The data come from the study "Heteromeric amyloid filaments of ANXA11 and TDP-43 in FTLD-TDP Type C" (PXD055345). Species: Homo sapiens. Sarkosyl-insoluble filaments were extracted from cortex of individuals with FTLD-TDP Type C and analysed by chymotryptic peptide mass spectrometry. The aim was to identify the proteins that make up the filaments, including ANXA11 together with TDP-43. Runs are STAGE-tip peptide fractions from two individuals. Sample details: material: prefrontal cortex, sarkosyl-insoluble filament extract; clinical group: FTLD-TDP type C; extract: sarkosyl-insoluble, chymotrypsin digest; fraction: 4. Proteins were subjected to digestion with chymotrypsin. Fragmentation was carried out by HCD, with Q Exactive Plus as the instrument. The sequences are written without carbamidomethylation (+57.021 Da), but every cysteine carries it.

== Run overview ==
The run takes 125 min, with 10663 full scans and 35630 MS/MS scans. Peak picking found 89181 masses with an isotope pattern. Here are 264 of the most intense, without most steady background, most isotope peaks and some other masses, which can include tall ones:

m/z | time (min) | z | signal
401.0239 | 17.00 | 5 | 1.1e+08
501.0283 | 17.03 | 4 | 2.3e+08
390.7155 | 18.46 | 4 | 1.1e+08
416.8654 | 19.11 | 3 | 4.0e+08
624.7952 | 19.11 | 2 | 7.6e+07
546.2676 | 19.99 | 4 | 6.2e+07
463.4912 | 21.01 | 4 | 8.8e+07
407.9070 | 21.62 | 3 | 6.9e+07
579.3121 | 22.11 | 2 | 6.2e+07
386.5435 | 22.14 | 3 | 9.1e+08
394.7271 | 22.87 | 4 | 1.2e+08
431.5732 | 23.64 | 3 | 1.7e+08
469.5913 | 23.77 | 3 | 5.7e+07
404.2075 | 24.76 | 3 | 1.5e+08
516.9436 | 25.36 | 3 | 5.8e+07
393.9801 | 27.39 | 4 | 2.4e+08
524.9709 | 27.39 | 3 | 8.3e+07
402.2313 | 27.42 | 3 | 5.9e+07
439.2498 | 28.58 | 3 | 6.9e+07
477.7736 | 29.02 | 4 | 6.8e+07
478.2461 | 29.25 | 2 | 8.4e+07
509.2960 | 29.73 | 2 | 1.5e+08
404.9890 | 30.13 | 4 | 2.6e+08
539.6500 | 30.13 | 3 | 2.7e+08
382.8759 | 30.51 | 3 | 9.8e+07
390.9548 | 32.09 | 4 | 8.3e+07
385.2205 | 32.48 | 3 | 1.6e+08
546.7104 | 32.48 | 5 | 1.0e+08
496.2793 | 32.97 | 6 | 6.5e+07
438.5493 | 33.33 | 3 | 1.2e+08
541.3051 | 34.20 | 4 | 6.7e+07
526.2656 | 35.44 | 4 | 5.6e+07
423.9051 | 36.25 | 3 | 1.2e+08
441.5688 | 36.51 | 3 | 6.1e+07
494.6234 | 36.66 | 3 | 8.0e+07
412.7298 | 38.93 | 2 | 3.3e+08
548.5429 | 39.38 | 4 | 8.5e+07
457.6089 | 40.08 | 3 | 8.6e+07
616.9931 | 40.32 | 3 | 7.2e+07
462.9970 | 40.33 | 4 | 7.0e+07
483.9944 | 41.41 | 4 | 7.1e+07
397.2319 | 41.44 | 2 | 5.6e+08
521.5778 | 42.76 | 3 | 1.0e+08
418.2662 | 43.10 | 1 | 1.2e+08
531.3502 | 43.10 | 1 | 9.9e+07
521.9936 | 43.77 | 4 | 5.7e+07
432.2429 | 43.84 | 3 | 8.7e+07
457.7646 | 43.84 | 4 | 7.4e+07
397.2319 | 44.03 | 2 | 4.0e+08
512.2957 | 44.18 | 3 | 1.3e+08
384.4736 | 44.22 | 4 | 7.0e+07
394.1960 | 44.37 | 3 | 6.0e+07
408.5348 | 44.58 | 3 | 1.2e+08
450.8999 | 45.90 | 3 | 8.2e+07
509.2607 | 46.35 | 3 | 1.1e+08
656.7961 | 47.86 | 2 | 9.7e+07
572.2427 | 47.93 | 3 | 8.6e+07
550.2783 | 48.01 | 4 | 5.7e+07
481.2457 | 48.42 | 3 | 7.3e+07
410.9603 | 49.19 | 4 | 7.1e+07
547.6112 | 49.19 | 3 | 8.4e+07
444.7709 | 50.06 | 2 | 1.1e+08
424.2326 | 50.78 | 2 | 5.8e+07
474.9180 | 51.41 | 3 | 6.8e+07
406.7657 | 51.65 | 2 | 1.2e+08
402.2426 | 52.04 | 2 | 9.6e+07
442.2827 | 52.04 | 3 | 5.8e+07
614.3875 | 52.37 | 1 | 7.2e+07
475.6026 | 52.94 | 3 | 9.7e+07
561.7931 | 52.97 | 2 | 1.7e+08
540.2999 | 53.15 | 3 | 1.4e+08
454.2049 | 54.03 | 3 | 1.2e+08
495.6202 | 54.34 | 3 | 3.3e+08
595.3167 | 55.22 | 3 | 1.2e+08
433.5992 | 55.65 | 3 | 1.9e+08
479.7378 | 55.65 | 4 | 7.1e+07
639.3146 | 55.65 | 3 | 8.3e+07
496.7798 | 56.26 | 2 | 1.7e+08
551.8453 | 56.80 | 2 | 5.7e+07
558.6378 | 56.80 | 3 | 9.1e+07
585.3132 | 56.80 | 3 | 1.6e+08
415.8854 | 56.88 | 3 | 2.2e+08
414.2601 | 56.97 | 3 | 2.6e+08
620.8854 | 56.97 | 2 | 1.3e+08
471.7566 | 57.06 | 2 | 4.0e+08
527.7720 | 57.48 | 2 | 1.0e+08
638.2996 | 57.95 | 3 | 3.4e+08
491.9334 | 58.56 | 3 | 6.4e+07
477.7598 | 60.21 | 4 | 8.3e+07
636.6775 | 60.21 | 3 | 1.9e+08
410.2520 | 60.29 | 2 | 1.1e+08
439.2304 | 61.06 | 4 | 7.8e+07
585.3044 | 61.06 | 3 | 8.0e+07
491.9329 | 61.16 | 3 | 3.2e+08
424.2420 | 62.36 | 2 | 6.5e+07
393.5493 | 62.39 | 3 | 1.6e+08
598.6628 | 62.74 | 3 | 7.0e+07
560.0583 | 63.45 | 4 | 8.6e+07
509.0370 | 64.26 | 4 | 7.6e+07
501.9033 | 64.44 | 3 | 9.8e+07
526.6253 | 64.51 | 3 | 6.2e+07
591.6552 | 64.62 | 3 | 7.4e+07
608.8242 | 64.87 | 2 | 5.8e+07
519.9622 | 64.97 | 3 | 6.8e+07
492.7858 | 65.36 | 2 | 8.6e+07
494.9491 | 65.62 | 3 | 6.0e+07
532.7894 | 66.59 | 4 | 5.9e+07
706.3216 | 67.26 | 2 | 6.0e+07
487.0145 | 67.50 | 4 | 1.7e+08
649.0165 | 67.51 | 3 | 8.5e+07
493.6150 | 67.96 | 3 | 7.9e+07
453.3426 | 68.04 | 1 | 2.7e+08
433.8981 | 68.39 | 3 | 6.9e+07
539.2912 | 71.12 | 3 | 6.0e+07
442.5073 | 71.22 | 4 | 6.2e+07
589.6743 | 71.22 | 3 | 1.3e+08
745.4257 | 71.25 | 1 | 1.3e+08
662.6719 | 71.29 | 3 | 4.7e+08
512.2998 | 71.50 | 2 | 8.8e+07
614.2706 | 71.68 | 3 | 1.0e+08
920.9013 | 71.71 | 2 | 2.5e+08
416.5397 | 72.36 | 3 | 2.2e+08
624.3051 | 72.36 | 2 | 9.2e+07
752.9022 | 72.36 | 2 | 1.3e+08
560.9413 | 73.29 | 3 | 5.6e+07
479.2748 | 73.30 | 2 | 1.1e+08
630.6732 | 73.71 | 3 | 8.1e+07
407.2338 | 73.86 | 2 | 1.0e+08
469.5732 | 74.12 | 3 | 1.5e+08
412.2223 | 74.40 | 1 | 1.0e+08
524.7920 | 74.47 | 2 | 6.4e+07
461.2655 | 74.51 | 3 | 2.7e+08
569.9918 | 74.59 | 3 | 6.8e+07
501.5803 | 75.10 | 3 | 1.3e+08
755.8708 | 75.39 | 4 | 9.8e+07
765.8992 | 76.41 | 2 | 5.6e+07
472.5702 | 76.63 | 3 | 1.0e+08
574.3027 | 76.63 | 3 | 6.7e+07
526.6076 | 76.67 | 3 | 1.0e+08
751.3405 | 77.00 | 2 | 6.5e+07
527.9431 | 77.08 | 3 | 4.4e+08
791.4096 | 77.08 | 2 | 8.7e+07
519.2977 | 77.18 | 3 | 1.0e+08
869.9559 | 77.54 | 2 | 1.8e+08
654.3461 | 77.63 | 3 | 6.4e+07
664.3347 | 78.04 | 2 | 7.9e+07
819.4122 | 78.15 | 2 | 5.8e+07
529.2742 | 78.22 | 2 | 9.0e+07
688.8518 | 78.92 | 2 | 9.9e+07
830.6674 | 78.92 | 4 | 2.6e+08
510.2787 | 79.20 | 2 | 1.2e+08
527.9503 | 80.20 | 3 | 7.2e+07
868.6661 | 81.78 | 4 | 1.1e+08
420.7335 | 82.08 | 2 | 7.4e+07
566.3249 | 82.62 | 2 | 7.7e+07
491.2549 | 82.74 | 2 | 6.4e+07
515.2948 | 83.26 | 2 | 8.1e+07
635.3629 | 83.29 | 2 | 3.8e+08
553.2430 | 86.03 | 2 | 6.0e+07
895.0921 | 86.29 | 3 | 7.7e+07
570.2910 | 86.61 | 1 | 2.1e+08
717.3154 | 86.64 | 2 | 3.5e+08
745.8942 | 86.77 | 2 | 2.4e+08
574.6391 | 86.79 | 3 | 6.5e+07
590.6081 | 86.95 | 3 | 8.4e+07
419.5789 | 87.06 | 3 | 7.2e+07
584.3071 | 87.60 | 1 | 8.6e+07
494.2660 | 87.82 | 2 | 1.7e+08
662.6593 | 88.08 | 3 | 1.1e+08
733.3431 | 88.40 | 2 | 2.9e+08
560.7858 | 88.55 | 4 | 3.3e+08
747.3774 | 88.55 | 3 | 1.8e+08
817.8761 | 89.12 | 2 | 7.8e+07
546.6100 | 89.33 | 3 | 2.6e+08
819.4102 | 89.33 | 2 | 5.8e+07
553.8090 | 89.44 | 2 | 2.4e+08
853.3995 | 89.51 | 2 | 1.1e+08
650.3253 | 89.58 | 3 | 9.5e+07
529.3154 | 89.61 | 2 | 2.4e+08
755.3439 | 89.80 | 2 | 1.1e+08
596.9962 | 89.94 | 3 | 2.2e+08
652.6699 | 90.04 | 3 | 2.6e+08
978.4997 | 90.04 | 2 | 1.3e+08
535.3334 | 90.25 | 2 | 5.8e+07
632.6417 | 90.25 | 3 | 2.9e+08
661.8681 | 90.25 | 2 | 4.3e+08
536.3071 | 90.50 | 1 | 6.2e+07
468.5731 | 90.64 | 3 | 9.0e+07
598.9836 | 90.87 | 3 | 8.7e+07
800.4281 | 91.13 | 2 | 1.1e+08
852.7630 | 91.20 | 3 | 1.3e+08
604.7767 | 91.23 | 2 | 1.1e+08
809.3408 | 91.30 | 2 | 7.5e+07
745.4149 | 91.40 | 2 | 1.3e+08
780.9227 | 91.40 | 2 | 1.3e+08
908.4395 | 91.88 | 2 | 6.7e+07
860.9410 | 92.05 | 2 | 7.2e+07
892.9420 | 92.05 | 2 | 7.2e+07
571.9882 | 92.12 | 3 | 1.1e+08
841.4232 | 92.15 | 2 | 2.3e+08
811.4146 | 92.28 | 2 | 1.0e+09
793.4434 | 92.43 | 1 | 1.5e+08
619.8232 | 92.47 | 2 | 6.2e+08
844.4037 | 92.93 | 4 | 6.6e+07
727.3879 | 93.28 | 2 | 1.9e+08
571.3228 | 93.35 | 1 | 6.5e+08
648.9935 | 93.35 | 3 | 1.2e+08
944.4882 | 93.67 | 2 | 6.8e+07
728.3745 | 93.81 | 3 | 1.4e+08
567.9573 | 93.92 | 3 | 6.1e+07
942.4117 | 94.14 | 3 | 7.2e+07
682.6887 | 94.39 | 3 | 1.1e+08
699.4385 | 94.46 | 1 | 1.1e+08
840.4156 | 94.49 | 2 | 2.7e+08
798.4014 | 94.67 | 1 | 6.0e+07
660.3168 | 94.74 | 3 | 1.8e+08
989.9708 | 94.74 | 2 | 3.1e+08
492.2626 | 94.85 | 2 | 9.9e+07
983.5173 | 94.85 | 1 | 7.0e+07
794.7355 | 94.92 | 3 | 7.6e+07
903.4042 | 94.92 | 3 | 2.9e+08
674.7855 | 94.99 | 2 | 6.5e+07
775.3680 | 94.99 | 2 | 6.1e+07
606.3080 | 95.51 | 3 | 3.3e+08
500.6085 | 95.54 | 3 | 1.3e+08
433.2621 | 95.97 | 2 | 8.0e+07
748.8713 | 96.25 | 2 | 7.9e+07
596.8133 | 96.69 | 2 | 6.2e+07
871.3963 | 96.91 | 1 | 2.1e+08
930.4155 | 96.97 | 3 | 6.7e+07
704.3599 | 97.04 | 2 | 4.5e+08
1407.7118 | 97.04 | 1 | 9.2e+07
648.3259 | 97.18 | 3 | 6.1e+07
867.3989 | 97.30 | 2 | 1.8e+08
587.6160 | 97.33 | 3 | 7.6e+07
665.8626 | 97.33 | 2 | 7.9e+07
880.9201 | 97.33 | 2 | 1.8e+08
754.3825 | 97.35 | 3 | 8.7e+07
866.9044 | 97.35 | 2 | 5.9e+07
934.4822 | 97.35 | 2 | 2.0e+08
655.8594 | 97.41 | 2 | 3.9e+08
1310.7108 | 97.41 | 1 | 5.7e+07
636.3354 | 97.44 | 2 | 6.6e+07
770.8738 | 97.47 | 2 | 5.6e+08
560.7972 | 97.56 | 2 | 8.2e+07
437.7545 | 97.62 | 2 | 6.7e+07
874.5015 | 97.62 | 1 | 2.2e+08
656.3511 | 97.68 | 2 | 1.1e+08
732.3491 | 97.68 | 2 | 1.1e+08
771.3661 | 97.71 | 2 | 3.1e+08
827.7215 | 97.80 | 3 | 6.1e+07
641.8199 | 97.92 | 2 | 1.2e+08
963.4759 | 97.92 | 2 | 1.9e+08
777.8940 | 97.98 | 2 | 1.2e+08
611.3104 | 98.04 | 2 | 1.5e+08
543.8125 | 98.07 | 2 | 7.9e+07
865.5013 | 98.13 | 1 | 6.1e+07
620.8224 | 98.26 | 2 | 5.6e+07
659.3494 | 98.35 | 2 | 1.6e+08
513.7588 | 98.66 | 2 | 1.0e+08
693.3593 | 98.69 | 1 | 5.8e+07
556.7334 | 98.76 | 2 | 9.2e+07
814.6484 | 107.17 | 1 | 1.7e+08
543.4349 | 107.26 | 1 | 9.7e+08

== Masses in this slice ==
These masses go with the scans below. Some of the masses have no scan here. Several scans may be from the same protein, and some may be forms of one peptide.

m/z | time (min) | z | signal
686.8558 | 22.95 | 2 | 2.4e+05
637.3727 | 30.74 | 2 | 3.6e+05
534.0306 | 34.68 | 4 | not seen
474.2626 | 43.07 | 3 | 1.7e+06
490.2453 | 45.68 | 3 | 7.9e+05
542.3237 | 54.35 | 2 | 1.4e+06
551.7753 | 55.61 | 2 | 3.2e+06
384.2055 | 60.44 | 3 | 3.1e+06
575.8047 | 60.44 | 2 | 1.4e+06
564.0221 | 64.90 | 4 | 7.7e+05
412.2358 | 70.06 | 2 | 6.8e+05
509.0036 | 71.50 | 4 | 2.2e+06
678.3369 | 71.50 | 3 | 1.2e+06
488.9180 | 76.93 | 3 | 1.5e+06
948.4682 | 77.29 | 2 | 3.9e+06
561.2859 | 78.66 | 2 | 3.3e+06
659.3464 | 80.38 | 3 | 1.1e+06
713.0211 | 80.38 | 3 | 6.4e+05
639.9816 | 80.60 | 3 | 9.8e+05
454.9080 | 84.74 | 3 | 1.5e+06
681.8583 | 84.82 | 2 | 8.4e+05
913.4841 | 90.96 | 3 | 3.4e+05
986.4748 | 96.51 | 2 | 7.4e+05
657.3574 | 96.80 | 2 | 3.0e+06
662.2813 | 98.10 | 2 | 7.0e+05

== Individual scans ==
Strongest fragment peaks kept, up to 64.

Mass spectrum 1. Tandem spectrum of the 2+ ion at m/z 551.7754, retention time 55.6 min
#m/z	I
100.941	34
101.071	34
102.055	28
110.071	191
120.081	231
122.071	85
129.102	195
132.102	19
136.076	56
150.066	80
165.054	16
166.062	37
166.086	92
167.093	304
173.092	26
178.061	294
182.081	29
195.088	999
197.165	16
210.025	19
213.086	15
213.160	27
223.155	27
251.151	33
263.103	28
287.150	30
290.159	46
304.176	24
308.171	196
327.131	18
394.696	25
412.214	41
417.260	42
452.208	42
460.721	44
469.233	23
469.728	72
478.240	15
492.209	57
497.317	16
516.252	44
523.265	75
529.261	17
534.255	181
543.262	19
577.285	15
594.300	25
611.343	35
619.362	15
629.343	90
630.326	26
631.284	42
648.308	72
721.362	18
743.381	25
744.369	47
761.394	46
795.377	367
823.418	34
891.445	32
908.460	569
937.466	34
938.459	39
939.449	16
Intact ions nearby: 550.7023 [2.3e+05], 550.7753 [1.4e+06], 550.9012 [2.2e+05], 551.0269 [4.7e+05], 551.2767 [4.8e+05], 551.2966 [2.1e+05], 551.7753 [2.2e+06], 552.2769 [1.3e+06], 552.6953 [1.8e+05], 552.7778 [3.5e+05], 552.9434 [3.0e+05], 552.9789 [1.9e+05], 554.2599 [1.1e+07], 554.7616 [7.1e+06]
What each peak is:
m/z 195.09: b2
m/z 908.46: y7
m/z 795.38: y6
m/z 167.09: a2
m/z 120.08: F immonium
m/z 308.17: b3
m/z 110.07: H immonium
m/z 166.09: y1
m/z 523.27: y8++
m/z 648.31: y5
m/z 492.21: y4
m/z 290.16: b3-H2O
m/z 460.72: b8-NH3++
m/z 516.25: internal FRPD
m/z 417.26: internal LFR
m/z 631.28: y5-NH3
m/z 412.21: b7++
m/z 611.34: b5
m/z 823.42: b7
m/z 937.47: b8
m/z 251.15: internal HL
m/z 891.45: y7-NH3
m/z 263.10: y2-NH3
m/z 223.16: internal HL-CO
m/z 304.18: internal FR
m/z 469.23: b8++
m/z 543.26: parent-NH3++
m/z 327.13: internal PDN
m/z 213.09: internal PD
Likeliest peptide: GHLFRPDNF, 99%
Source protein: Tubulin beta-3 chain (TUBB3, Q13509)

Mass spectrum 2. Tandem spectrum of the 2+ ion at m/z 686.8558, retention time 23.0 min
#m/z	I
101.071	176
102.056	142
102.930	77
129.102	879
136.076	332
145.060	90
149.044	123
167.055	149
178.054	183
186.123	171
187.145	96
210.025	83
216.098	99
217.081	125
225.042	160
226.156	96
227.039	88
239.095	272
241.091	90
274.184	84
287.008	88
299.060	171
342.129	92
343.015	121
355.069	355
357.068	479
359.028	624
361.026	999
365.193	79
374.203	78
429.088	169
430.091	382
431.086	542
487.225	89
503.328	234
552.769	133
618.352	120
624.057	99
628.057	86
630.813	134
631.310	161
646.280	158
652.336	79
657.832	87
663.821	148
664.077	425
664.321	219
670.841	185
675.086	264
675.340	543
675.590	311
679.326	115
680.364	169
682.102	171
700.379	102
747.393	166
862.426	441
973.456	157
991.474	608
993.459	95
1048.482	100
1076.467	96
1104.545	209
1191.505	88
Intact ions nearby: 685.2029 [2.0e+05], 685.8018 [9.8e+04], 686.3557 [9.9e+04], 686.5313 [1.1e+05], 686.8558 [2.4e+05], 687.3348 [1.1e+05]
What each peak is: none
Likeliest peptide: not identified

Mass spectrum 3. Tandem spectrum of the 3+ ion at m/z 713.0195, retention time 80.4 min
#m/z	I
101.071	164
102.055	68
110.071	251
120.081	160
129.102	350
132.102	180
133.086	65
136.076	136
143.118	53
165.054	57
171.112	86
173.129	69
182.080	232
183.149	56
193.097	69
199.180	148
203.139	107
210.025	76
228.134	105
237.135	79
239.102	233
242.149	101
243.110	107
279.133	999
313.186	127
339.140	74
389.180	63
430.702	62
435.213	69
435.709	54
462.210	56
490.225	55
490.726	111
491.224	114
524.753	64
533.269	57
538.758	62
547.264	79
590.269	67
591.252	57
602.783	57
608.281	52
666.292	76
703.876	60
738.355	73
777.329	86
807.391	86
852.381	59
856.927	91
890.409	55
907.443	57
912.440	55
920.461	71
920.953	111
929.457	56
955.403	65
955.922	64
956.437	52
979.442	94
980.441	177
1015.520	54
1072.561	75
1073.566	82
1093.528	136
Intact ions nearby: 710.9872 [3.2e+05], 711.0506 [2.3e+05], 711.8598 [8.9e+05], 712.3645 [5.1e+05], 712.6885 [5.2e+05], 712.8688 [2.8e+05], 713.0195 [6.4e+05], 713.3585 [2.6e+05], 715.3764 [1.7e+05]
What each peak is:
m/z 279.13: y2
m/z 110.07: H immonium
m/z 182.08: y1
m/z 101.07: a1
m/z 136.08: Y immonium
m/z 920.95: b15-NH3++
m/z 243.11: b2
m/z 228.13: internal VQ
m/z 856.93: b14-NH3++
m/z 777.33: b6-NH3
m/z 807.39: b13-NH3++
m/z 237.14: internal VH
m/z 738.36: b12-H2O++
m/z 920.46: b15-H2O++
m/z 102.06: E immonium
m/z 590.27: b5-H2O
m/z 389.18: y3-H2O
m/z 591.25: b5-NH3
m/z 907.44: b7
m/z 929.46: b15++
m/z 462.21: b4-NH3
m/z 890.41: b7-NH3
m/z 608.28: b5
Likeliest peptide: QNVHEWLEETKVHVQPY as its M+1 isotope, 90%
Source protein: Ras-related protein Rab-39B (RAB39B, Q96DA2)

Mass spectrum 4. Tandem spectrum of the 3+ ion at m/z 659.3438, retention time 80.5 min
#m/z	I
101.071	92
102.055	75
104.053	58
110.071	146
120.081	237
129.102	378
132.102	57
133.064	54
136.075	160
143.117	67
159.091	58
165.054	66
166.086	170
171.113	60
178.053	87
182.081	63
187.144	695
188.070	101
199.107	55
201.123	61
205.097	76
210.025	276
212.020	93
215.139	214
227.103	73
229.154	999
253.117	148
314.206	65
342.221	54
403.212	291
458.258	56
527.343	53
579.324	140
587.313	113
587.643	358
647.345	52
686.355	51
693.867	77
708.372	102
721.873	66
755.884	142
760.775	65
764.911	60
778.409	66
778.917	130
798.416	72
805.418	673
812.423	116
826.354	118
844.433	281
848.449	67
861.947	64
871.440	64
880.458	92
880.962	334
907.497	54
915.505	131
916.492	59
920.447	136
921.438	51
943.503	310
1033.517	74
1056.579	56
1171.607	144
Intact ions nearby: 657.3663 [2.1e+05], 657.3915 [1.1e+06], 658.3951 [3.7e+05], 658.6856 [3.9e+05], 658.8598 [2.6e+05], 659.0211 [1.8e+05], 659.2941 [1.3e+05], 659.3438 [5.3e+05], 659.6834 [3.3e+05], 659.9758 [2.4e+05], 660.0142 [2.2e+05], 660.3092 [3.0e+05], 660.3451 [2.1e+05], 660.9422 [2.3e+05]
What each peak is:
m/z 805.42: y6
m/z 943.50: b9
m/z 403.21: y6++
m/z 844.43: b8
m/z 136.08: Y immonium
m/z 1171.61: b11
m/z 579.32: y4
m/z 920.45: y7
m/z 915.51: a9
m/z 708.37: y5
m/z 101.07: Q immonium
m/z 102.06: E immonium
m/z 143.12: a2
m/z 182.08: y1
m/z 171.11: b2
m/z 104.05: M immonium
m/z 1056.58: b10
Likeliest peptide: LGRVMETGVIDPEIQRY, 99%
Source protein: Contactin-associated protein 1 (CNTNAP1, P78357)

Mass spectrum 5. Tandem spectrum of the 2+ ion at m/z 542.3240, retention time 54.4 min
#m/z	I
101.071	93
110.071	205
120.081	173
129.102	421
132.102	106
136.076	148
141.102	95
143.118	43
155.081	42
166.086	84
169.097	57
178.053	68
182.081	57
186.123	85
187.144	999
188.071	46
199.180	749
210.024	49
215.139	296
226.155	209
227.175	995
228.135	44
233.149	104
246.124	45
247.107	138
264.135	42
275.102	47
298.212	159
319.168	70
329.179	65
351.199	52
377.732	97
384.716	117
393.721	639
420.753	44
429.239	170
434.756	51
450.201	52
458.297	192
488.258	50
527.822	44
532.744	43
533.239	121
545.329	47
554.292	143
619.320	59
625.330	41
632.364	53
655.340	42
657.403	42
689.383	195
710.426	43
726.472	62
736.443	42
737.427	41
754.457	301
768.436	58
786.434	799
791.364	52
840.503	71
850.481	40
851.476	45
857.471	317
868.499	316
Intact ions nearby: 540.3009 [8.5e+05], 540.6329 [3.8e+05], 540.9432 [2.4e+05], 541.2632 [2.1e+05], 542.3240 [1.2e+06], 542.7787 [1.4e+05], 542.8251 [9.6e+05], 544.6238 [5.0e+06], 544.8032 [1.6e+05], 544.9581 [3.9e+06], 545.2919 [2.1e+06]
What each peak is:
m/z 227.18: b2
m/z 786.43: y8
m/z 199.18: a2
m/z 393.72: y8++
m/z 857.47: y9
m/z 215.14: y2-H2O
m/z 226.16: internal PK
m/z 689.38: y7
m/z 458.30: y4
m/z 429.24: y9++
m/z 298.21: b3
m/z 554.29: internal PGSSPK
m/z 384.72: y8-H2O++
m/z 132.10: y1
m/z 233.15: y2
m/z 141.10: internal AP-CO
m/z 169.10: internal AP
m/z 632.36: y6
m/z 545.33: y5
m/z 155.08: internal PG
Likeliest peptide: LLAPGSSPKTL, 99%
Source protein: Apoptosis-inducing factor 3 (AIFM3, Q96NN9)

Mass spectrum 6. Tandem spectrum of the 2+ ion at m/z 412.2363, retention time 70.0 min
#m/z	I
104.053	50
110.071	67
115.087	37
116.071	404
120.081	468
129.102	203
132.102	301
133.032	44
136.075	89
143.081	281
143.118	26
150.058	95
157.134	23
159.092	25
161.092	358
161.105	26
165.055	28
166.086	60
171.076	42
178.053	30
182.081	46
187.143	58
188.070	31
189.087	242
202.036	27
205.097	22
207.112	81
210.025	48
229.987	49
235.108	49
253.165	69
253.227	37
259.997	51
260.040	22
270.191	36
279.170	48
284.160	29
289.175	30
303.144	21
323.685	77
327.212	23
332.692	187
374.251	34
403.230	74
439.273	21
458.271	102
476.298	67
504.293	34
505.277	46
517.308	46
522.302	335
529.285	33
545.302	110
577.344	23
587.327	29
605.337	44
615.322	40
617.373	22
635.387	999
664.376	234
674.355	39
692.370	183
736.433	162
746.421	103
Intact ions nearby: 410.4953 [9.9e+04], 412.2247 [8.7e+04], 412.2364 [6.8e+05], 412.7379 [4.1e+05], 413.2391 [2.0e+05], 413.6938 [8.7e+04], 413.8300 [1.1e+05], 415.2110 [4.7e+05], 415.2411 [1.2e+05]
What each peak is:
m/z 635.39: y5
m/z 120.08: F immonium
m/z 161.09: a2
m/z 522.30: y4
m/z 132.10: y1
m/z 189.09: b2
m/z 664.38: a6
m/z 692.37: b6
m/z 736.43: y6
m/z 545.30: b5
m/z 458.27: b4
m/z 207.11: internal SF-CO
m/z 403.23: parent-H2O++
m/z 235.11: internal SF
m/z 279.17: y2
m/z 505.28: y4-NH3
m/z 517.31: a5
m/z 171.08: b2-H2O
m/z 674.36: b6-H2O
m/z 270.19: internal IR
m/z 504.29: y4-H2O
m/z 284.16: b3-H2O
m/z 617.37: y5-H2O
Likeliest peptide: STIRSFL, 99%
Source protein: Eukaryotic translation initiation factor 3 subunit L (EIF3L, Q9Y262)

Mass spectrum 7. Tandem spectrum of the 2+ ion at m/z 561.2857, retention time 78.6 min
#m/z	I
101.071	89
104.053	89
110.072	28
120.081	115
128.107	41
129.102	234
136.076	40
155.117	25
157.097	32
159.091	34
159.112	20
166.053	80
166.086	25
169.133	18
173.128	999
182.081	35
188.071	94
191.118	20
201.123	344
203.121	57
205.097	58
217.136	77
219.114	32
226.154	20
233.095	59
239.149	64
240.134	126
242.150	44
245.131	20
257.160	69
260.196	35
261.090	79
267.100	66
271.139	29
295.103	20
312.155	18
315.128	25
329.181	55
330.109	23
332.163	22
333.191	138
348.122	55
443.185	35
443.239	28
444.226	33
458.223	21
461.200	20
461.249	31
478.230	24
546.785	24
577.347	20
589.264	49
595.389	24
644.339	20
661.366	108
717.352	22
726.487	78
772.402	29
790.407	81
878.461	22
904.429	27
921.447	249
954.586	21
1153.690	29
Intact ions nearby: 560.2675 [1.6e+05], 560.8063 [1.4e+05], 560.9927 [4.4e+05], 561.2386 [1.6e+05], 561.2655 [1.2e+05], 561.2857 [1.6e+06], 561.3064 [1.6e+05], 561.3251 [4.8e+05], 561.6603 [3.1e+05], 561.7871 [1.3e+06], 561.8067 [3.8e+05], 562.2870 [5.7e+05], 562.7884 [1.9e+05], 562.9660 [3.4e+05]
What each peak is:
m/z 173.13: a2
m/z 201.12: b2
m/z 921.45: y7
m/z 333.19: y2
m/z 661.37: y5
m/z 101.07: Q immonium
m/z 104.05: M immonium
m/z 790.41: y6
m/z 261.09: internal ME
m/z 257.16: internal QK
m/z 233.10: internal ME-CO
m/z 205.10: y1
m/z 329.18: internal SLQ
m/z 348.12: internal MES
m/z 242.15: internal LQ
m/z 159.09: W immonium
m/z 444.23: y3-NH3
m/z 461.25: y3
m/z 772.40: y6-H2O
m/z 443.24: y3-H2O
m/z 904.43: y7-NH3
m/z 330.11: internal MES-H2O
m/z 332.16: b3
m/z 458.22: internal ESLQ
m/z 644.34: y5-NH3
m/z 461.20: b4
Likeliest peptide: TVMESLQKW, 99%
Source protein: Cytoplasmic dynein 1 light intermediate chain 2 (DYNC1LI2, O43237)

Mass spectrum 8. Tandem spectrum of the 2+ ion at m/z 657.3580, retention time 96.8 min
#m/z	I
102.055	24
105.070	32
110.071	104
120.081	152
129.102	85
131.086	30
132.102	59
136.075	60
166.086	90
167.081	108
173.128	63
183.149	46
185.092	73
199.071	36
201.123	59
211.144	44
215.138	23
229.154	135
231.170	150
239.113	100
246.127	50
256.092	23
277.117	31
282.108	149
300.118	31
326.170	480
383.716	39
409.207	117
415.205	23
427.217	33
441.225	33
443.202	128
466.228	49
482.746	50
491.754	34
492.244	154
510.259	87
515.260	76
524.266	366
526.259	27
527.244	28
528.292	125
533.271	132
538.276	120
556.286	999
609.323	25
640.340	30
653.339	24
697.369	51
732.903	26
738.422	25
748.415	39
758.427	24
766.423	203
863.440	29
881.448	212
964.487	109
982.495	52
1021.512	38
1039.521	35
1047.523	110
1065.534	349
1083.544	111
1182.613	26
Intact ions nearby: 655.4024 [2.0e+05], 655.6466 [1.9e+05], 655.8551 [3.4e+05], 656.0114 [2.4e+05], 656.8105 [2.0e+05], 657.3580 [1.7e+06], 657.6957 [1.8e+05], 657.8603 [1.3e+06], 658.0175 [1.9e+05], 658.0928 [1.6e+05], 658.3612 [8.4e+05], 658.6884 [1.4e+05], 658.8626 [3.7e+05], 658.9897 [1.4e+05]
What each peak is:
m/z 556.29: b5
m/z 326.17: internal PLD
m/z 1065.53: b10-H2O
m/z 881.45: b8
m/z 766.42: b7
m/z 120.08: F immonium
m/z 231.17: y2
m/z 533.27: b10-H2O++
m/z 443.20: b4
m/z 528.29: a5
m/z 538.28: b5-H2O
m/z 1083.54: b10
m/z 964.49: b9-H2O
m/z 110.07: H immonium
m/z 239.11: b2
m/z 173.13: internal TV-CO
m/z 132.10: y1
m/z 201.12: internal TV
m/z 982.50: b9
m/z 482.75: b9-H2O++
m/z 183.15: internal IP-CO
m/z 211.14: internal IP
m/z 748.42: b7-H2O
m/z 383.72: b7++
m/z 491.75: b9++
m/z 427.22: internal PLDT
m/z 441.23: b8++
m/z 863.44: b8-H2O
m/z 1182.61: b11
m/z 758.43: y7
m/z 653.34: b6
m/z 415.21: a4
Likeliest peptide: HTGFIPLDTTVL, 99%
Source protein: Auxilin (DNAJC6, O75061)

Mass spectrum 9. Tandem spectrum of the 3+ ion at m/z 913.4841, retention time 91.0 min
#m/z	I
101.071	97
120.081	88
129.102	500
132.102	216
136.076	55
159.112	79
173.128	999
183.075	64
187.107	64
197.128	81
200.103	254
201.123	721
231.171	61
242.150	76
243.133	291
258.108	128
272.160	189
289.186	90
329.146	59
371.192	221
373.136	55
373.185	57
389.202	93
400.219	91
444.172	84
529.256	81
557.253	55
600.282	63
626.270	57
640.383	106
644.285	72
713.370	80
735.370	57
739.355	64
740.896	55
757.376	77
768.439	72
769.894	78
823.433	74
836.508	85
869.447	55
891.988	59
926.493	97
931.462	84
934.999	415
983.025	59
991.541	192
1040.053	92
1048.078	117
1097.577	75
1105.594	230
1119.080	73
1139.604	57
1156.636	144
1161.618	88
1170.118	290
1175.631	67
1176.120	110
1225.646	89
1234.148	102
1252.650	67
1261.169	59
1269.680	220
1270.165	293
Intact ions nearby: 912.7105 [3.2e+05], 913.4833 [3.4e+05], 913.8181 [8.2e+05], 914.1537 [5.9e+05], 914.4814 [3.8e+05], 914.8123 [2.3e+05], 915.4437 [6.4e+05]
What each peak is:
m/z 173.13: a2
m/z 201.12: b2
m/z 935.00: y16++
m/z 243.13: y2-H2O
m/z 1170.12: y20++
m/z 200.10: internal AQ
m/z 1105.59: y19++
m/z 371.19: y3-H2O
m/z 132.10: y1
m/z 991.54: y17++
m/z 272.16: b3
m/z 1156.64: y10
m/z 258.11: internal QE
m/z 1048.08: y18++
m/z 1234.15: y21++
m/z 926.49: y16-NH3++
m/z 101.07: Q immonium
m/z 389.20: y3
m/z 400.22: b4
m/z 1225.65: y21-NH3++
m/z 444.17: internal AQED
m/z 529.26: b5
m/z 757.38: b7
m/z 242.15: internal QI
m/z 1119.08: b20++
m/z 644.29: b6
m/z 1175.63: b21++
m/z 739.36: b7-H2O
m/z 329.15: internal AQE
m/z 983.03: y17-NH3++
m/z 735.37: b13++
m/z 1139.60: y10-NH3
m/z 626.27: b6-H2O
m/z 373.14: internal QED
Likeliest peptide: SLAQEDLISNRNQIGNQNKLIQEL, 99%
Source protein: Early endosome antigen 1 (EEA1, Q15075)

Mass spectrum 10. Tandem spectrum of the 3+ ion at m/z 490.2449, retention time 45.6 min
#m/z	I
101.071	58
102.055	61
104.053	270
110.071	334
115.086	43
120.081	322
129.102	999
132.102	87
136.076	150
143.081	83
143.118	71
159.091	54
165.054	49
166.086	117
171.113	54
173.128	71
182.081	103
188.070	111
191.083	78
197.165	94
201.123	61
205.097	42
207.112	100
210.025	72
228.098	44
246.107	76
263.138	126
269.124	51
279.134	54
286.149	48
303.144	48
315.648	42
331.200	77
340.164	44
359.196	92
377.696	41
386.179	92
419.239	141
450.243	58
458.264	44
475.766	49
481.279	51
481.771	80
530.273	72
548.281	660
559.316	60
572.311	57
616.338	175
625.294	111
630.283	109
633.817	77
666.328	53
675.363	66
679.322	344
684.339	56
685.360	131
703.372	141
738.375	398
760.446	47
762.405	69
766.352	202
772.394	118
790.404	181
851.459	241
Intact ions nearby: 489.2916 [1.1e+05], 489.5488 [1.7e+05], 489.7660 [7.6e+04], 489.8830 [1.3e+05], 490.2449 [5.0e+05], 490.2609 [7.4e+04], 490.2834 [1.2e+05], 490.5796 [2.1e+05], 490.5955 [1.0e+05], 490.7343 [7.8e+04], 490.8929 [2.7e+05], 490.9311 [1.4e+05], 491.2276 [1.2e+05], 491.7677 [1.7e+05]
What each peak is:
m/z 548.28: y4
m/z 679.32: y5
m/z 120.08: F immonium
m/z 104.05: M immonium
m/z 766.35: y6
m/z 790.40: b8
m/z 616.34: b6
m/z 703.37: b7
m/z 419.24: y3
m/z 685.36: b7-H2O
m/z 263.14: y2
m/z 772.39: b8-H2O
m/z 166.09: y1
m/z 633.82: y11++
m/z 246.11: internal TGS
m/z 530.27: y4-H2O
m/z 173.13: internal VT-CO
m/z 762.41: a8
m/z 102.06: E immonium
m/z 201.12: internal VT
m/z 559.32: b5
m/z 684.34: y12++
m/z 286.15: internal ER
m/z 228.10: internal TGS-H2O
m/z 340.16: y5++
Likeliest peptide: TTRVTGSSMERPF, 99%
Source protein: Contactin-associated protein 1 (CNTNAP1, P78357)

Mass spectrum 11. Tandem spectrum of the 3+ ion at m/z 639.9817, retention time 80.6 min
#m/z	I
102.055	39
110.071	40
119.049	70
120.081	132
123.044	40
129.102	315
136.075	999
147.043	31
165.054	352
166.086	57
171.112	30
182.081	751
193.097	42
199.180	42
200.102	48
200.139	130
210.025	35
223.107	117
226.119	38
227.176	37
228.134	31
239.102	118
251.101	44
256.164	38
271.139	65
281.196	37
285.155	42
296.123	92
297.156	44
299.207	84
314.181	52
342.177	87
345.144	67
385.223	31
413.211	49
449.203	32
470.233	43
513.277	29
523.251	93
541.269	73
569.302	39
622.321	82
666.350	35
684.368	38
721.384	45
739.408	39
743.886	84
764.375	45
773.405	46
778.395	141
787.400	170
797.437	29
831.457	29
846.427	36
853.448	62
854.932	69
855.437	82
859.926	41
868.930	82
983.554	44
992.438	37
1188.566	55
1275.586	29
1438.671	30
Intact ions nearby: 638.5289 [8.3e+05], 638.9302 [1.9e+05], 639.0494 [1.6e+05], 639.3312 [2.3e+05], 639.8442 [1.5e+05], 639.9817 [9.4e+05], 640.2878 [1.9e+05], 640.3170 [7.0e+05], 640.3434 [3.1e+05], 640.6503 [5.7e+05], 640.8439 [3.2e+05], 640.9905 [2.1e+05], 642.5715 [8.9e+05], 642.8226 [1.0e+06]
What each peak is:
m/z 136.08: Y immonium
m/z 182.08: y1
m/z 787.40: b15++
m/z 778.40: b15-H2O++
m/z 120.08: F immonium
m/z 200.14: b2
m/z 223.11: internal SY-CO
m/z 299.21: b3
m/z 743.89: b14++
m/z 868.93: b16++
m/z 345.14: y2
m/z 251.10: internal SY
m/z 859.93: b16-H2O++
m/z 102.06: E immonium
m/z 684.37: b8
m/z 281.20: b3-H2O
m/z 992.44: y7
m/z 666.35: b8-H2O
Likeliest peptide: AKVSGGPSLEQRFESYY, 99%
Source protein: Eukaryotic translation initiation factor 3 subunit L (EIF3L, Q9Y262)

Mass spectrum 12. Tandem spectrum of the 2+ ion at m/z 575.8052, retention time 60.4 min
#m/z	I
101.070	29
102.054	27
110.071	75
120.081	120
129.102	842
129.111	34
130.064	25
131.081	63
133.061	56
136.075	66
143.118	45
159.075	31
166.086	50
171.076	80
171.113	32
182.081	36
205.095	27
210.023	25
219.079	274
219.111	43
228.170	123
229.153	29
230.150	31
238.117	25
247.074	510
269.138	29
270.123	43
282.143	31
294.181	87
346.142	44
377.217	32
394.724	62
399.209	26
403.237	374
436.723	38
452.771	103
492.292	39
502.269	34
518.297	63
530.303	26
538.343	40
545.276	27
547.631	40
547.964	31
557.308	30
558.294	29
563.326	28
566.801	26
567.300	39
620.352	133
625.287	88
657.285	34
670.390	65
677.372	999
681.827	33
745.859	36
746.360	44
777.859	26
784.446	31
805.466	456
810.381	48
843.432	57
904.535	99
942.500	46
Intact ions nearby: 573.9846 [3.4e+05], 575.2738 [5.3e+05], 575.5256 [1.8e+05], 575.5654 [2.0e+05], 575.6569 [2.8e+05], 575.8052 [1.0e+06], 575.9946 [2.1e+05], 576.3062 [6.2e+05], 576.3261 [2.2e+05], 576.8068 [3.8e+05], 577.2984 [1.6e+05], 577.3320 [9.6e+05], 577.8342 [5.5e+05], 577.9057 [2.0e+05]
What each peak is:
m/z 677.37: y7
m/z 247.07: b2
m/z 805.47: y8
m/z 403.24: y8++
m/z 219.08: a2
m/z 620.35: y6
m/z 228.17: internal VK
m/z 120.08: F immonium
m/z 452.77: y9++
m/z 904.54: y9
m/z 394.72: y8-NH3++
m/z 166.09: y1
m/z 346.14: b3
m/z 492.29: y4
m/z 436.72: b9++
m/z 563.33: y5
m/z 566.80: parent-H2O++
Likeliest peptide: DMVKGGAGRLF, 99%
Source protein: Auxilin (DNAJC6, O75061)

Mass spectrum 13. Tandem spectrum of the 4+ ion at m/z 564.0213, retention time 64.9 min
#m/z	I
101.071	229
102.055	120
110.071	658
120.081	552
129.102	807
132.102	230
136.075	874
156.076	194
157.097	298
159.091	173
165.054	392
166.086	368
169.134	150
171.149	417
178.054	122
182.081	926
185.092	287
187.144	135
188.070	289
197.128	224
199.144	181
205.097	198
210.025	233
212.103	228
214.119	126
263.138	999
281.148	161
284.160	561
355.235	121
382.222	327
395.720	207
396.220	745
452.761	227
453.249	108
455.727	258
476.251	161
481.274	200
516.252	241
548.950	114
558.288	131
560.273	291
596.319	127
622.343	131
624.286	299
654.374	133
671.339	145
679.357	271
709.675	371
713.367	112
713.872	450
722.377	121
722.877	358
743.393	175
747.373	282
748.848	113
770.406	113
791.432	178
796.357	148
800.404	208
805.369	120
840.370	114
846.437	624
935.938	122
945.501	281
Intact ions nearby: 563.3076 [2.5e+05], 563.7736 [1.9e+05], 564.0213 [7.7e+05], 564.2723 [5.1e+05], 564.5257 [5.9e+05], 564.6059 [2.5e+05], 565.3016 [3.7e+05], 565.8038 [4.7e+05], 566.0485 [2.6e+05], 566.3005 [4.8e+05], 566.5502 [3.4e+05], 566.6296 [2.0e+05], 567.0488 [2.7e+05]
What each peak is:
m/z 263.14: y2
m/z 136.08: Y immonium
m/z 110.07: H immonium
m/z 284.16: b3
m/z 120.08: F immonium
m/z 166.09: y1
m/z 624.29: y15+++
m/z 157.10: a2
m/z 185.09: b2
m/z 516.25: y8++
m/z 102.06: E immonium
m/z 748.85: y12++
Likeliest peptide: SPVVPNYDNVHPNYHKEPF, 90%
Source protein: Eukaryotic translation initiation factor 3 subunit L (EIF3L, Q9Y262)

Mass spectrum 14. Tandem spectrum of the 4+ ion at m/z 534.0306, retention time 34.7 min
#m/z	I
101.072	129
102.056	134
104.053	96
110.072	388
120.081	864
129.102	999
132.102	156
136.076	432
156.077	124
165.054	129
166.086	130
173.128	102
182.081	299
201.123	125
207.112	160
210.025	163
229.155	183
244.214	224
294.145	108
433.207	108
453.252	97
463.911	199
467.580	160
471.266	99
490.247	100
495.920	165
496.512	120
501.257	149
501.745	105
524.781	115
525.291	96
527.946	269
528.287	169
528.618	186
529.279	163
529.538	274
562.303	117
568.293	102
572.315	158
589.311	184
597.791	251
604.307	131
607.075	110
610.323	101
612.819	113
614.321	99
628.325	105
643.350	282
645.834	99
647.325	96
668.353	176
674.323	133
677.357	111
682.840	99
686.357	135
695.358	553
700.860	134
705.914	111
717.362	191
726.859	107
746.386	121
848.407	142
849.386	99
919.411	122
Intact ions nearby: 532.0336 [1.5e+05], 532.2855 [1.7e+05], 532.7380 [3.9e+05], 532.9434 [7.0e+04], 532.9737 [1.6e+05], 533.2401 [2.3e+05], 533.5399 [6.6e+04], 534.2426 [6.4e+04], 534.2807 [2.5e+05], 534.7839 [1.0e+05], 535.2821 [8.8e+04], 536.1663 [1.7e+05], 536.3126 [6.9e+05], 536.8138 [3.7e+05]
What each peak is:
m/z 120.08: F immonium
m/z 695.36: y11++
m/z 643.35: b6
m/z 463.91: y11+++
m/z 589.31: y9++
m/z 572.32: b5
m/z 686.36: y11-H2O++
m/z 166.09: y1
m/z 101.07: Q immonium
m/z 294.15: y2
m/z 471.27: b4
m/z 453.25: b4-H2O
m/z 525.29: y8++
Likeliest peptide: RINSTATPDQDRDKIKQF, 90%
Source protein: STE20-like serine/threonine-protein kinase (SLK, Q9H2G2)

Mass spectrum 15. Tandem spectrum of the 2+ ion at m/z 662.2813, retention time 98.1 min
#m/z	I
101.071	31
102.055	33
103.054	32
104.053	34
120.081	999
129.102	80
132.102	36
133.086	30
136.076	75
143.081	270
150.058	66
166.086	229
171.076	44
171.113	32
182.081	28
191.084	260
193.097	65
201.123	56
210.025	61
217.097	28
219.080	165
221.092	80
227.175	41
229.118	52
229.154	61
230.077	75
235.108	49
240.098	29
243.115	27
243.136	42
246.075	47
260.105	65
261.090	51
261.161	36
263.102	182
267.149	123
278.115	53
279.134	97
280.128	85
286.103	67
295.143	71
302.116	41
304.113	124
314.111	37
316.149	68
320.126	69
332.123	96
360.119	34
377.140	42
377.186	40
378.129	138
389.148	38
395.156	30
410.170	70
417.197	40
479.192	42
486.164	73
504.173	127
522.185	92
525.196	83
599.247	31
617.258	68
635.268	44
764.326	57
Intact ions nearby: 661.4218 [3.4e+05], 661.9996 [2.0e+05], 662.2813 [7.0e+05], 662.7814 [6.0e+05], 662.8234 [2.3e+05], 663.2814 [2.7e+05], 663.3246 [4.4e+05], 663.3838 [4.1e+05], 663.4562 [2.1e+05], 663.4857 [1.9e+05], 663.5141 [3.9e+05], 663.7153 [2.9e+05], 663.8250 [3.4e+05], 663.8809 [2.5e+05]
What each peak is:
m/z 120.08: F immonium
m/z 191.08: a2
m/z 166.09: y1
m/z 263.10: y2-NH3
m/z 219.08: b2
m/z 378.13: y3-NH3
m/z 504.17: b5-H2O
m/z 304.11: internal TSD
m/z 267.15: internal FF-CO
m/z 522.19: b5
m/z 280.13: y2
m/z 525.20: y4-NH3
m/z 230.08: internal DN
m/z 295.14: internal FF
m/z 410.17: internal FFD
m/z 320.13: b3
m/z 617.26: b6-H2O
m/z 316.15: internal SDI
m/z 286.10: internal TSD-H2O
m/z 764.33: b7-H2O
m/z 201.12: internal DI-CO
m/z 229.12: internal DI
m/z 635.27: b6
m/z 302.12: b3-H2O
m/z 417.20: internal TSDI
m/z 389.15: b4-H2O
m/z 261.16: internal IF
m/z 104.05: M immonium
m/z 395.16: y3
Likeliest peptide: SMTSDIFFDNF, 99%
Source protein: Calnexin (CANX, P27824)

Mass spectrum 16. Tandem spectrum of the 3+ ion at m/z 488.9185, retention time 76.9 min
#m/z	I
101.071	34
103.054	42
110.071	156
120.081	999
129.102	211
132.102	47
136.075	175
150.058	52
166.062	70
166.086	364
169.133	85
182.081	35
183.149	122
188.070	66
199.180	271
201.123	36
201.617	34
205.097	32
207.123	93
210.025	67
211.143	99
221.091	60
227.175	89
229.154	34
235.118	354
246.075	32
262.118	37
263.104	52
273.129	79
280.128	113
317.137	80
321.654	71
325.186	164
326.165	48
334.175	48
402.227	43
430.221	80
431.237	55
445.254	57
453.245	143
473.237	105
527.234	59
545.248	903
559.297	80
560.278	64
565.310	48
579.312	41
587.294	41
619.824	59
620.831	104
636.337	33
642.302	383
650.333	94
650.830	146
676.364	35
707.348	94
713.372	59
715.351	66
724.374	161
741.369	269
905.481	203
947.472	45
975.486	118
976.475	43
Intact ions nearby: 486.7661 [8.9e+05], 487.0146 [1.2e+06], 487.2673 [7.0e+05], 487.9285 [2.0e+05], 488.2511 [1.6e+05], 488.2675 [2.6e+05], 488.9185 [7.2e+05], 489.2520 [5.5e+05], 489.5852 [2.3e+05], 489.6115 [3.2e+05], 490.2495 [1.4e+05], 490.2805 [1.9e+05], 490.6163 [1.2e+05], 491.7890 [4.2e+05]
What each peak is:
m/z 120.08: F immonium
m/z 545.25: b4
m/z 642.30: b5
m/z 166.09: y1
m/z 235.12: internal PH
m/z 741.37: b6
m/z 325.19: internal PIN
m/z 724.37: y6
m/z 110.07: H immonium
m/z 650.83: b11++ isotope
m/z 183.15: internal PI-CO
m/z 975.49: b8
m/z 280.13: y2
m/z 473.24: y4-NH3
m/z 211.14: internal PI
m/z 650.33: b11++
m/z 707.35: y6-NH3
m/z 207.12: internal PH-CO
m/z 559.30: internal PHPIN
m/z 430.22: b3
m/z 317.14: b2
m/z 273.13: b4++
m/z 321.65: b5++
m/z 713.37: a6
m/z 527.23: b4-H2O
m/z 445.25: internal PHPI
m/z 431.24: internal PVPH
m/z 263.10: y2-NH3
m/z 402.23: a3
m/z 262.12: y2-H2O
Likeliest peptide: RCLDPVPHPINF, 99%
Source protein: Contactin-associated protein 1 (CNTNAP1, P78357)

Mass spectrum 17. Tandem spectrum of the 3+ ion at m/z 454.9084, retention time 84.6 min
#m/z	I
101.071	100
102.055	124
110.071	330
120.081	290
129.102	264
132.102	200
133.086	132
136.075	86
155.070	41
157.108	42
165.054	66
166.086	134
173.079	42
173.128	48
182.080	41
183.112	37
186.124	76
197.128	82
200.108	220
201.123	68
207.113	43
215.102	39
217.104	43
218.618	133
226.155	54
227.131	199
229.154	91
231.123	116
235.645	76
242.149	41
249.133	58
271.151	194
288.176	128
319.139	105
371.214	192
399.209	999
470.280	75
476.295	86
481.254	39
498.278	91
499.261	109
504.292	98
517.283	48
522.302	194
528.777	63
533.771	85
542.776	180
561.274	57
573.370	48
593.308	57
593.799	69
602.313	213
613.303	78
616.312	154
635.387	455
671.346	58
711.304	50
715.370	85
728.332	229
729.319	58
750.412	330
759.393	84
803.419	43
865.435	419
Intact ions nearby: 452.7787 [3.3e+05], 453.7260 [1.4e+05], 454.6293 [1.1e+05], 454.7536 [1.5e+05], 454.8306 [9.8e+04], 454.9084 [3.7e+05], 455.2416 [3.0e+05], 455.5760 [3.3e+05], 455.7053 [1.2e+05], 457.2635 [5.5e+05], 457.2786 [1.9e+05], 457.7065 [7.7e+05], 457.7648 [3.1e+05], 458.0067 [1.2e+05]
What each peak is:
m/z 399.21: b3
m/z 635.39: y5
m/z 865.44: y7
m/z 750.41: y6
m/z 120.08: F immonium
m/z 728.33: b6
m/z 200.11: b3++
m/z 132.10: y1
m/z 271.15: b2
m/z 522.30: y4
m/z 371.21: a3
m/z 542.78: b9++
m/z 616.31: b10++
m/z 499.26: b8++
m/z 101.07: Q immonium
m/z 504.29: y4-H2O
m/z 498.28: b4
m/z 533.77: b9-H2O++
m/z 613.30: b5
m/z 470.28: a4
m/z 711.30: b6-NH3
m/z 481.25: b4-NH3
m/z 215.10: internal VD
Likeliest peptide: RNQVDDIRSFL, 99%
Source protein: Auxilin (DNAJC6, O75061)

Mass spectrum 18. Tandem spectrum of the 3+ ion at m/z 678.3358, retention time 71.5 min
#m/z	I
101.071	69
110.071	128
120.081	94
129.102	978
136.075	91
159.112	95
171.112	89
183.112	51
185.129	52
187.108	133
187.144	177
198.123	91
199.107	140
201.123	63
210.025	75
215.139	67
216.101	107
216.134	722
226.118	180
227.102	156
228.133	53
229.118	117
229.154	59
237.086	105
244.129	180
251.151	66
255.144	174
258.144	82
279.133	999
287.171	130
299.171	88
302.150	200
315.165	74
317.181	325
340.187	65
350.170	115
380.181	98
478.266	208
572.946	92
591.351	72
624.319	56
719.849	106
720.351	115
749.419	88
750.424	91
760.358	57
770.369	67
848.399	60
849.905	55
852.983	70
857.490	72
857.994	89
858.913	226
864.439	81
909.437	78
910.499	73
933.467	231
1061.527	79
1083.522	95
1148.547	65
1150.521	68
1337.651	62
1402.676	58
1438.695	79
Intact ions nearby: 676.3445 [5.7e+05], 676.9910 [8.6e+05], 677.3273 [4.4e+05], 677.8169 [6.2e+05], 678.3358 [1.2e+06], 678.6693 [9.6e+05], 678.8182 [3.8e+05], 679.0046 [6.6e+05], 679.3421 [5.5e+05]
What each peak is:
m/z 279.13: y2
m/z 216.13: b2
m/z 317.18: b3
m/z 858.91: y14++
m/z 199.11: b2-NH3
m/z 110.07: H immonium
m/z 380.18: y3
m/z 120.08: F immonium
m/z 572.95: y14+++
m/z 198.12: b2-H2O
m/z 136.08: Y immonium
m/z 299.17: b3-H2O
m/z 909.44: y15++
m/z 101.07: Q immonium
m/z 1150.52: y9
m/z 340.19: internal PEL
m/z 760.36: y6
m/z 849.91: y14-H2O++
Likeliest peptide: SKTPELNLDQFHDKTPY, 90%
Source protein: Calnexin (CANX, P27824)

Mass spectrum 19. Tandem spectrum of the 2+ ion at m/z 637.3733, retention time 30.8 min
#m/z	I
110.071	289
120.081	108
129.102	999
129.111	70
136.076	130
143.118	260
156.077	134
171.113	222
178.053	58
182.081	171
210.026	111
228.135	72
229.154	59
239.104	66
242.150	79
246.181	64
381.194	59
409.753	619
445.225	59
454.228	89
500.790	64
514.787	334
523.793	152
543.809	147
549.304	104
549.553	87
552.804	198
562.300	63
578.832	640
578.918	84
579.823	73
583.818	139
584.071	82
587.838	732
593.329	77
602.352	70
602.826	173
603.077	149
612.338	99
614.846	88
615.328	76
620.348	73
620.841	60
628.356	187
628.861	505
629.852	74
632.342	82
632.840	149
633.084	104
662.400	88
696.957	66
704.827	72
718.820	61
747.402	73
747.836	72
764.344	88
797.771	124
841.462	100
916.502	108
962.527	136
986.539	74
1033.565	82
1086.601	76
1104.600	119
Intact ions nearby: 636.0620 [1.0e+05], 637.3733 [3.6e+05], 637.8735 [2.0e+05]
What each peak is: none
Likeliest peptide: not identified

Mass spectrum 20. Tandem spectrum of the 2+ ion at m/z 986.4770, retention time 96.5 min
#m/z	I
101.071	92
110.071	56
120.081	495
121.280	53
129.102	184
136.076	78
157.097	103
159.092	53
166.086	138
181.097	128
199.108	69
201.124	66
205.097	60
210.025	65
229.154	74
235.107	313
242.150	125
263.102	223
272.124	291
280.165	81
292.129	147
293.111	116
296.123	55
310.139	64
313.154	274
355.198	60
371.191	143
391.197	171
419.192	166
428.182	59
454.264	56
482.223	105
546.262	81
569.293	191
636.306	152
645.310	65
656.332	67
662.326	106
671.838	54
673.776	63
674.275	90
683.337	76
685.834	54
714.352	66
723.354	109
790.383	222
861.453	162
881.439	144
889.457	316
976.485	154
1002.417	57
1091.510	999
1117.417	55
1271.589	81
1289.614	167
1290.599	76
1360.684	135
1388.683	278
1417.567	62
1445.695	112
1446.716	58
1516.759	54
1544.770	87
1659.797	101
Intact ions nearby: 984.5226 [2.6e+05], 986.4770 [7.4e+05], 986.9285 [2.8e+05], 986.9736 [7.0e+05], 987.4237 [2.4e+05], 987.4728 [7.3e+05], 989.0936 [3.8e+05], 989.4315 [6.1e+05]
What each peak is:
m/z 1091.51: b10
m/z 120.08: F immonium
m/z 889.46: b8
m/z 235.11: internal DF-CO
m/z 272.12: internal GVD
m/z 1388.68: b13
m/z 313.15: y2
m/z 263.10: internal DF
m/z 790.38: b7
m/z 569.29: internal PTVGVD
m/z 129.10: internal VG-CO
m/z 1289.61: b12
m/z 419.19: internal GVDF
m/z 861.45: a8
m/z 976.49: b9
m/z 636.31: b12-H2O++
m/z 881.44: y8
m/z 371.19: internal VGVD
m/z 166.09: y1
m/z 1360.68: a13
m/z 181.10: internal PT-H2O
m/z 1445.70: b14
m/z 723.35: b14++
m/z 662.33: b6
m/z 157.10: internal VG
m/z 1659.80: b16
m/z 101.07: Q immonium
m/z 1544.77: b15
m/z 546.26: b10++
m/z 1271.59: b12-H2O
m/z 683.34: y6
m/z 199.11: internal PT
m/z 714.35: b14-H2O++
m/z 201.12: internal TV
m/z 645.31: b12++
m/z 355.20: internal PTVG
m/z 428.18: y3
m/z 454.26: internal PTVGV
m/z 685.83: b13-H2O++
Likeliest peptide: TEGRFAQVSDPTVGVDFF, 99%
Source protein: Ras-related protein Rab-39B (RAB39B, Q96DA2)

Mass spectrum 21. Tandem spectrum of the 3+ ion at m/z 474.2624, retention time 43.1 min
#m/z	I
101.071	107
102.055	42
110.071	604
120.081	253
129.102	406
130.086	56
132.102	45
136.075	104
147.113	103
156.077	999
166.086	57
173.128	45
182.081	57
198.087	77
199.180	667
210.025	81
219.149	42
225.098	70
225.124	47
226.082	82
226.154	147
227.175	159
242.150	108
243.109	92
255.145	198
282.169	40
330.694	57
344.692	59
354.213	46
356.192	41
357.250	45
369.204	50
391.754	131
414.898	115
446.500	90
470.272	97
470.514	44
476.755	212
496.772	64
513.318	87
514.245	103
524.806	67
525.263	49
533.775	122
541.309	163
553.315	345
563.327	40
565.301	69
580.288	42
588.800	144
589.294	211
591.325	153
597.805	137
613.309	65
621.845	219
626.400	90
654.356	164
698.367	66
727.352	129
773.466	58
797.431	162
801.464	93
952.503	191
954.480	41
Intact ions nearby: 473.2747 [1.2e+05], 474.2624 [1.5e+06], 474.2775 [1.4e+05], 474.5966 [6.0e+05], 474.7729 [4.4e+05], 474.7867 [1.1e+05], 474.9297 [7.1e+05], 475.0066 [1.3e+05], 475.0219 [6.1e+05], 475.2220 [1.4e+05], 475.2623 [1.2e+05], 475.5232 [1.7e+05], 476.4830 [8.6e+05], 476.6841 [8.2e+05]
What each peak is:
m/z 156.08: y1
m/z 199.18: a2
m/z 110.07: H immonium
m/z 476.76: y8++
m/z 589.29: y10-NH3++
m/z 255.15: y2
m/z 952.50: y8
m/z 227.18: b2
m/z 226.15: internal PK
m/z 597.81: y10++
m/z 727.35: y6
m/z 533.78: y9++
m/z 242.15: internal LQ
m/z 101.07: Q immonium
m/z 514.25: y4
m/z 243.11: internal QN
m/z 698.37: internal PKNVCV
m/z 613.31: y5
m/z 525.26: y9-NH3++
m/z 354.21: y3
m/z 356.19: internal LQN
Likeliest peptide: LLQNPKNVCVVH, 99%
Source protein: Auxilin (DNAJC6, O75061)

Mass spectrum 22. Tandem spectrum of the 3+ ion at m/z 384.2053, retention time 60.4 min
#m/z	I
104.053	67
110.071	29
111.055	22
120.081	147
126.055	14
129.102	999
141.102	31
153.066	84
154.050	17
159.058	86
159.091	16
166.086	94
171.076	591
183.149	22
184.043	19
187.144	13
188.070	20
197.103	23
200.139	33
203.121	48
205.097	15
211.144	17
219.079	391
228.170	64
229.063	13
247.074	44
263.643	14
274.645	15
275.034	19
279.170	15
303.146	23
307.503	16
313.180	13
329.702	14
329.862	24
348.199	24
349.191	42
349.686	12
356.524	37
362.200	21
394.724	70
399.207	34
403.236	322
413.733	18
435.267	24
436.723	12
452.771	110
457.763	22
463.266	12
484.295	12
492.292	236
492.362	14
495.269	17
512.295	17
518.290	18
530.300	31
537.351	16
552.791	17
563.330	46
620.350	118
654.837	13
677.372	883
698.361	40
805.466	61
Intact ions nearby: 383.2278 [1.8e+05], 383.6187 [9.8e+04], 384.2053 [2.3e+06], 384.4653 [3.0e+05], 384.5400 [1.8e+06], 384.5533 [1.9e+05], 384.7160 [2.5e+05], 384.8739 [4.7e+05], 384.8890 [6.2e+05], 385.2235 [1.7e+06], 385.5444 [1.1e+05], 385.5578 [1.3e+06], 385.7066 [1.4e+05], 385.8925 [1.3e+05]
Same neutral mass as scan 12, in a different charge state and at about the same time. Recurring here: scan 12's y1, y4, y5, y6, y7, y8, y8++ and y9++.
What each peak is:
m/z 677.37: y7
m/z 219.08: a2
m/z 403.24: y8++
m/z 492.29: y4
m/z 120.08: F immonium
m/z 620.35: y6
m/z 452.77: y9++
m/z 166.09: y1
m/z 394.72: y8-NH3++
m/z 104.05: M immonium
m/z 228.17: internal VK
m/z 805.47: y8
m/z 563.33: y5
m/z 247.07: b2
m/z 435.27: y3
m/z 518.29: y10++
m/z 279.17: y2
m/z 229.06: b2-H2O
m/z 436.72: b9++
Likeliest peptide: DMVKGGAGRLF, 99%
Source protein: Auxilin (DNAJC6, O75061)

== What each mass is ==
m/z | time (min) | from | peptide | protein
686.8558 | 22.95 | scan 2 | unknown | -
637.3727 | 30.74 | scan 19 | unknown | -
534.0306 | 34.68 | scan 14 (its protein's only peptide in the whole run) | RINSTATPDQDRDKIKQF | SLK (rests on one peptide)
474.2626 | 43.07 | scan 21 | LLQNPKNVCVVH | DNAJC6
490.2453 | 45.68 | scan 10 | TTRVTGSSMERPF | CNTNAP1
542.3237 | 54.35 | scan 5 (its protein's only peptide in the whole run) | LLAPGSSPKTL | AIFM3 (rests on one peptide)
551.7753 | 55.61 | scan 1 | GHLFRPDNF | TUBB3
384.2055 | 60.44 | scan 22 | DMVKGGAGRLF | DNAJC6
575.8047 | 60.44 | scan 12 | DMVKGGAGRLF | DNAJC6
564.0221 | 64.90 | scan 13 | SPVVPNYDNVHPNYHKEPF | EIF3L
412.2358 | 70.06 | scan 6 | STIRSFL | EIF3L
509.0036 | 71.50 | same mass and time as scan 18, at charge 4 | SKTPELNLDQFHDKTPY | CANX
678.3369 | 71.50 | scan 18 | SKTPELNLDQFHDKTPY | CANX
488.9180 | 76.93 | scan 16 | RCLDPVPHPINF | CNTNAP1
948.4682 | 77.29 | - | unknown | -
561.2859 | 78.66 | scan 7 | TVMESLQKW | DYNC1LI2
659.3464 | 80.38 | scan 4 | LGRVMETGVIDPEIQRY | CNTNAP1
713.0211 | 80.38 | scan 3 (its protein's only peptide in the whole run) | QNVHEWLEETKVHVQPY as its M+1 isotope | RAB39B (rests on one peptide)
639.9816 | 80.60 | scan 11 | AKVSGGPSLEQRFESYY | EIF3L
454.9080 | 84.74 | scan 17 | RNQVDDIRSFL | DNAJC6
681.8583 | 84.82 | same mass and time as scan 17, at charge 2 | RNQVDDIRSFL | DNAJC6
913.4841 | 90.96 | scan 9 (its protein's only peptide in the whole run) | SLAQEDLISNRNQIGNQNKLIQEL | EEA1 (rests on one peptide)
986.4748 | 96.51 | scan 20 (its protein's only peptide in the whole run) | TEGRFAQVSDPTVGVDFF | RAB39B (rests on one peptide)
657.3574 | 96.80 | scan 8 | HTGFIPLDTTVL | DNAJC6
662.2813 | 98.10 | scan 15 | SMTSDIFFDNF | CANX

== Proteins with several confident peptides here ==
- Scans 3 and 20: 2 peptides of Ras-related protein Rab-39B (RAB39B, Q96DA2). These scans cover residues 29-46 and 98-114 of its 213 residues.
- Scans 4, 10 and 16: 3 peptides of Contactin-associated protein 1 (CNTNAP1, P78357). These scans cover residues 354-365, 633-645 and 1185-1201 of its 1384 residues.
- Scans 6, 11 and 13: 3 peptides of Eukaryotic translation initiation factor 3 subunit L (EIF3L, Q9Y262). These scans cover residues 142-158, 422-440 and 458-464 of its 564 residues.
- Scans 8, 12, 17, 21 and 22: 4 peptides of Auxilin (DNAJC6, O75061). These scans cover residues 24-34, 88-98, 152-163 and 326-337 of its 913 residues.
- Scans 15 and 18: 2 peptides of Calnexin (CANX, P27824). These scans cover residues 169-185 and 428-438 of its 592 residues.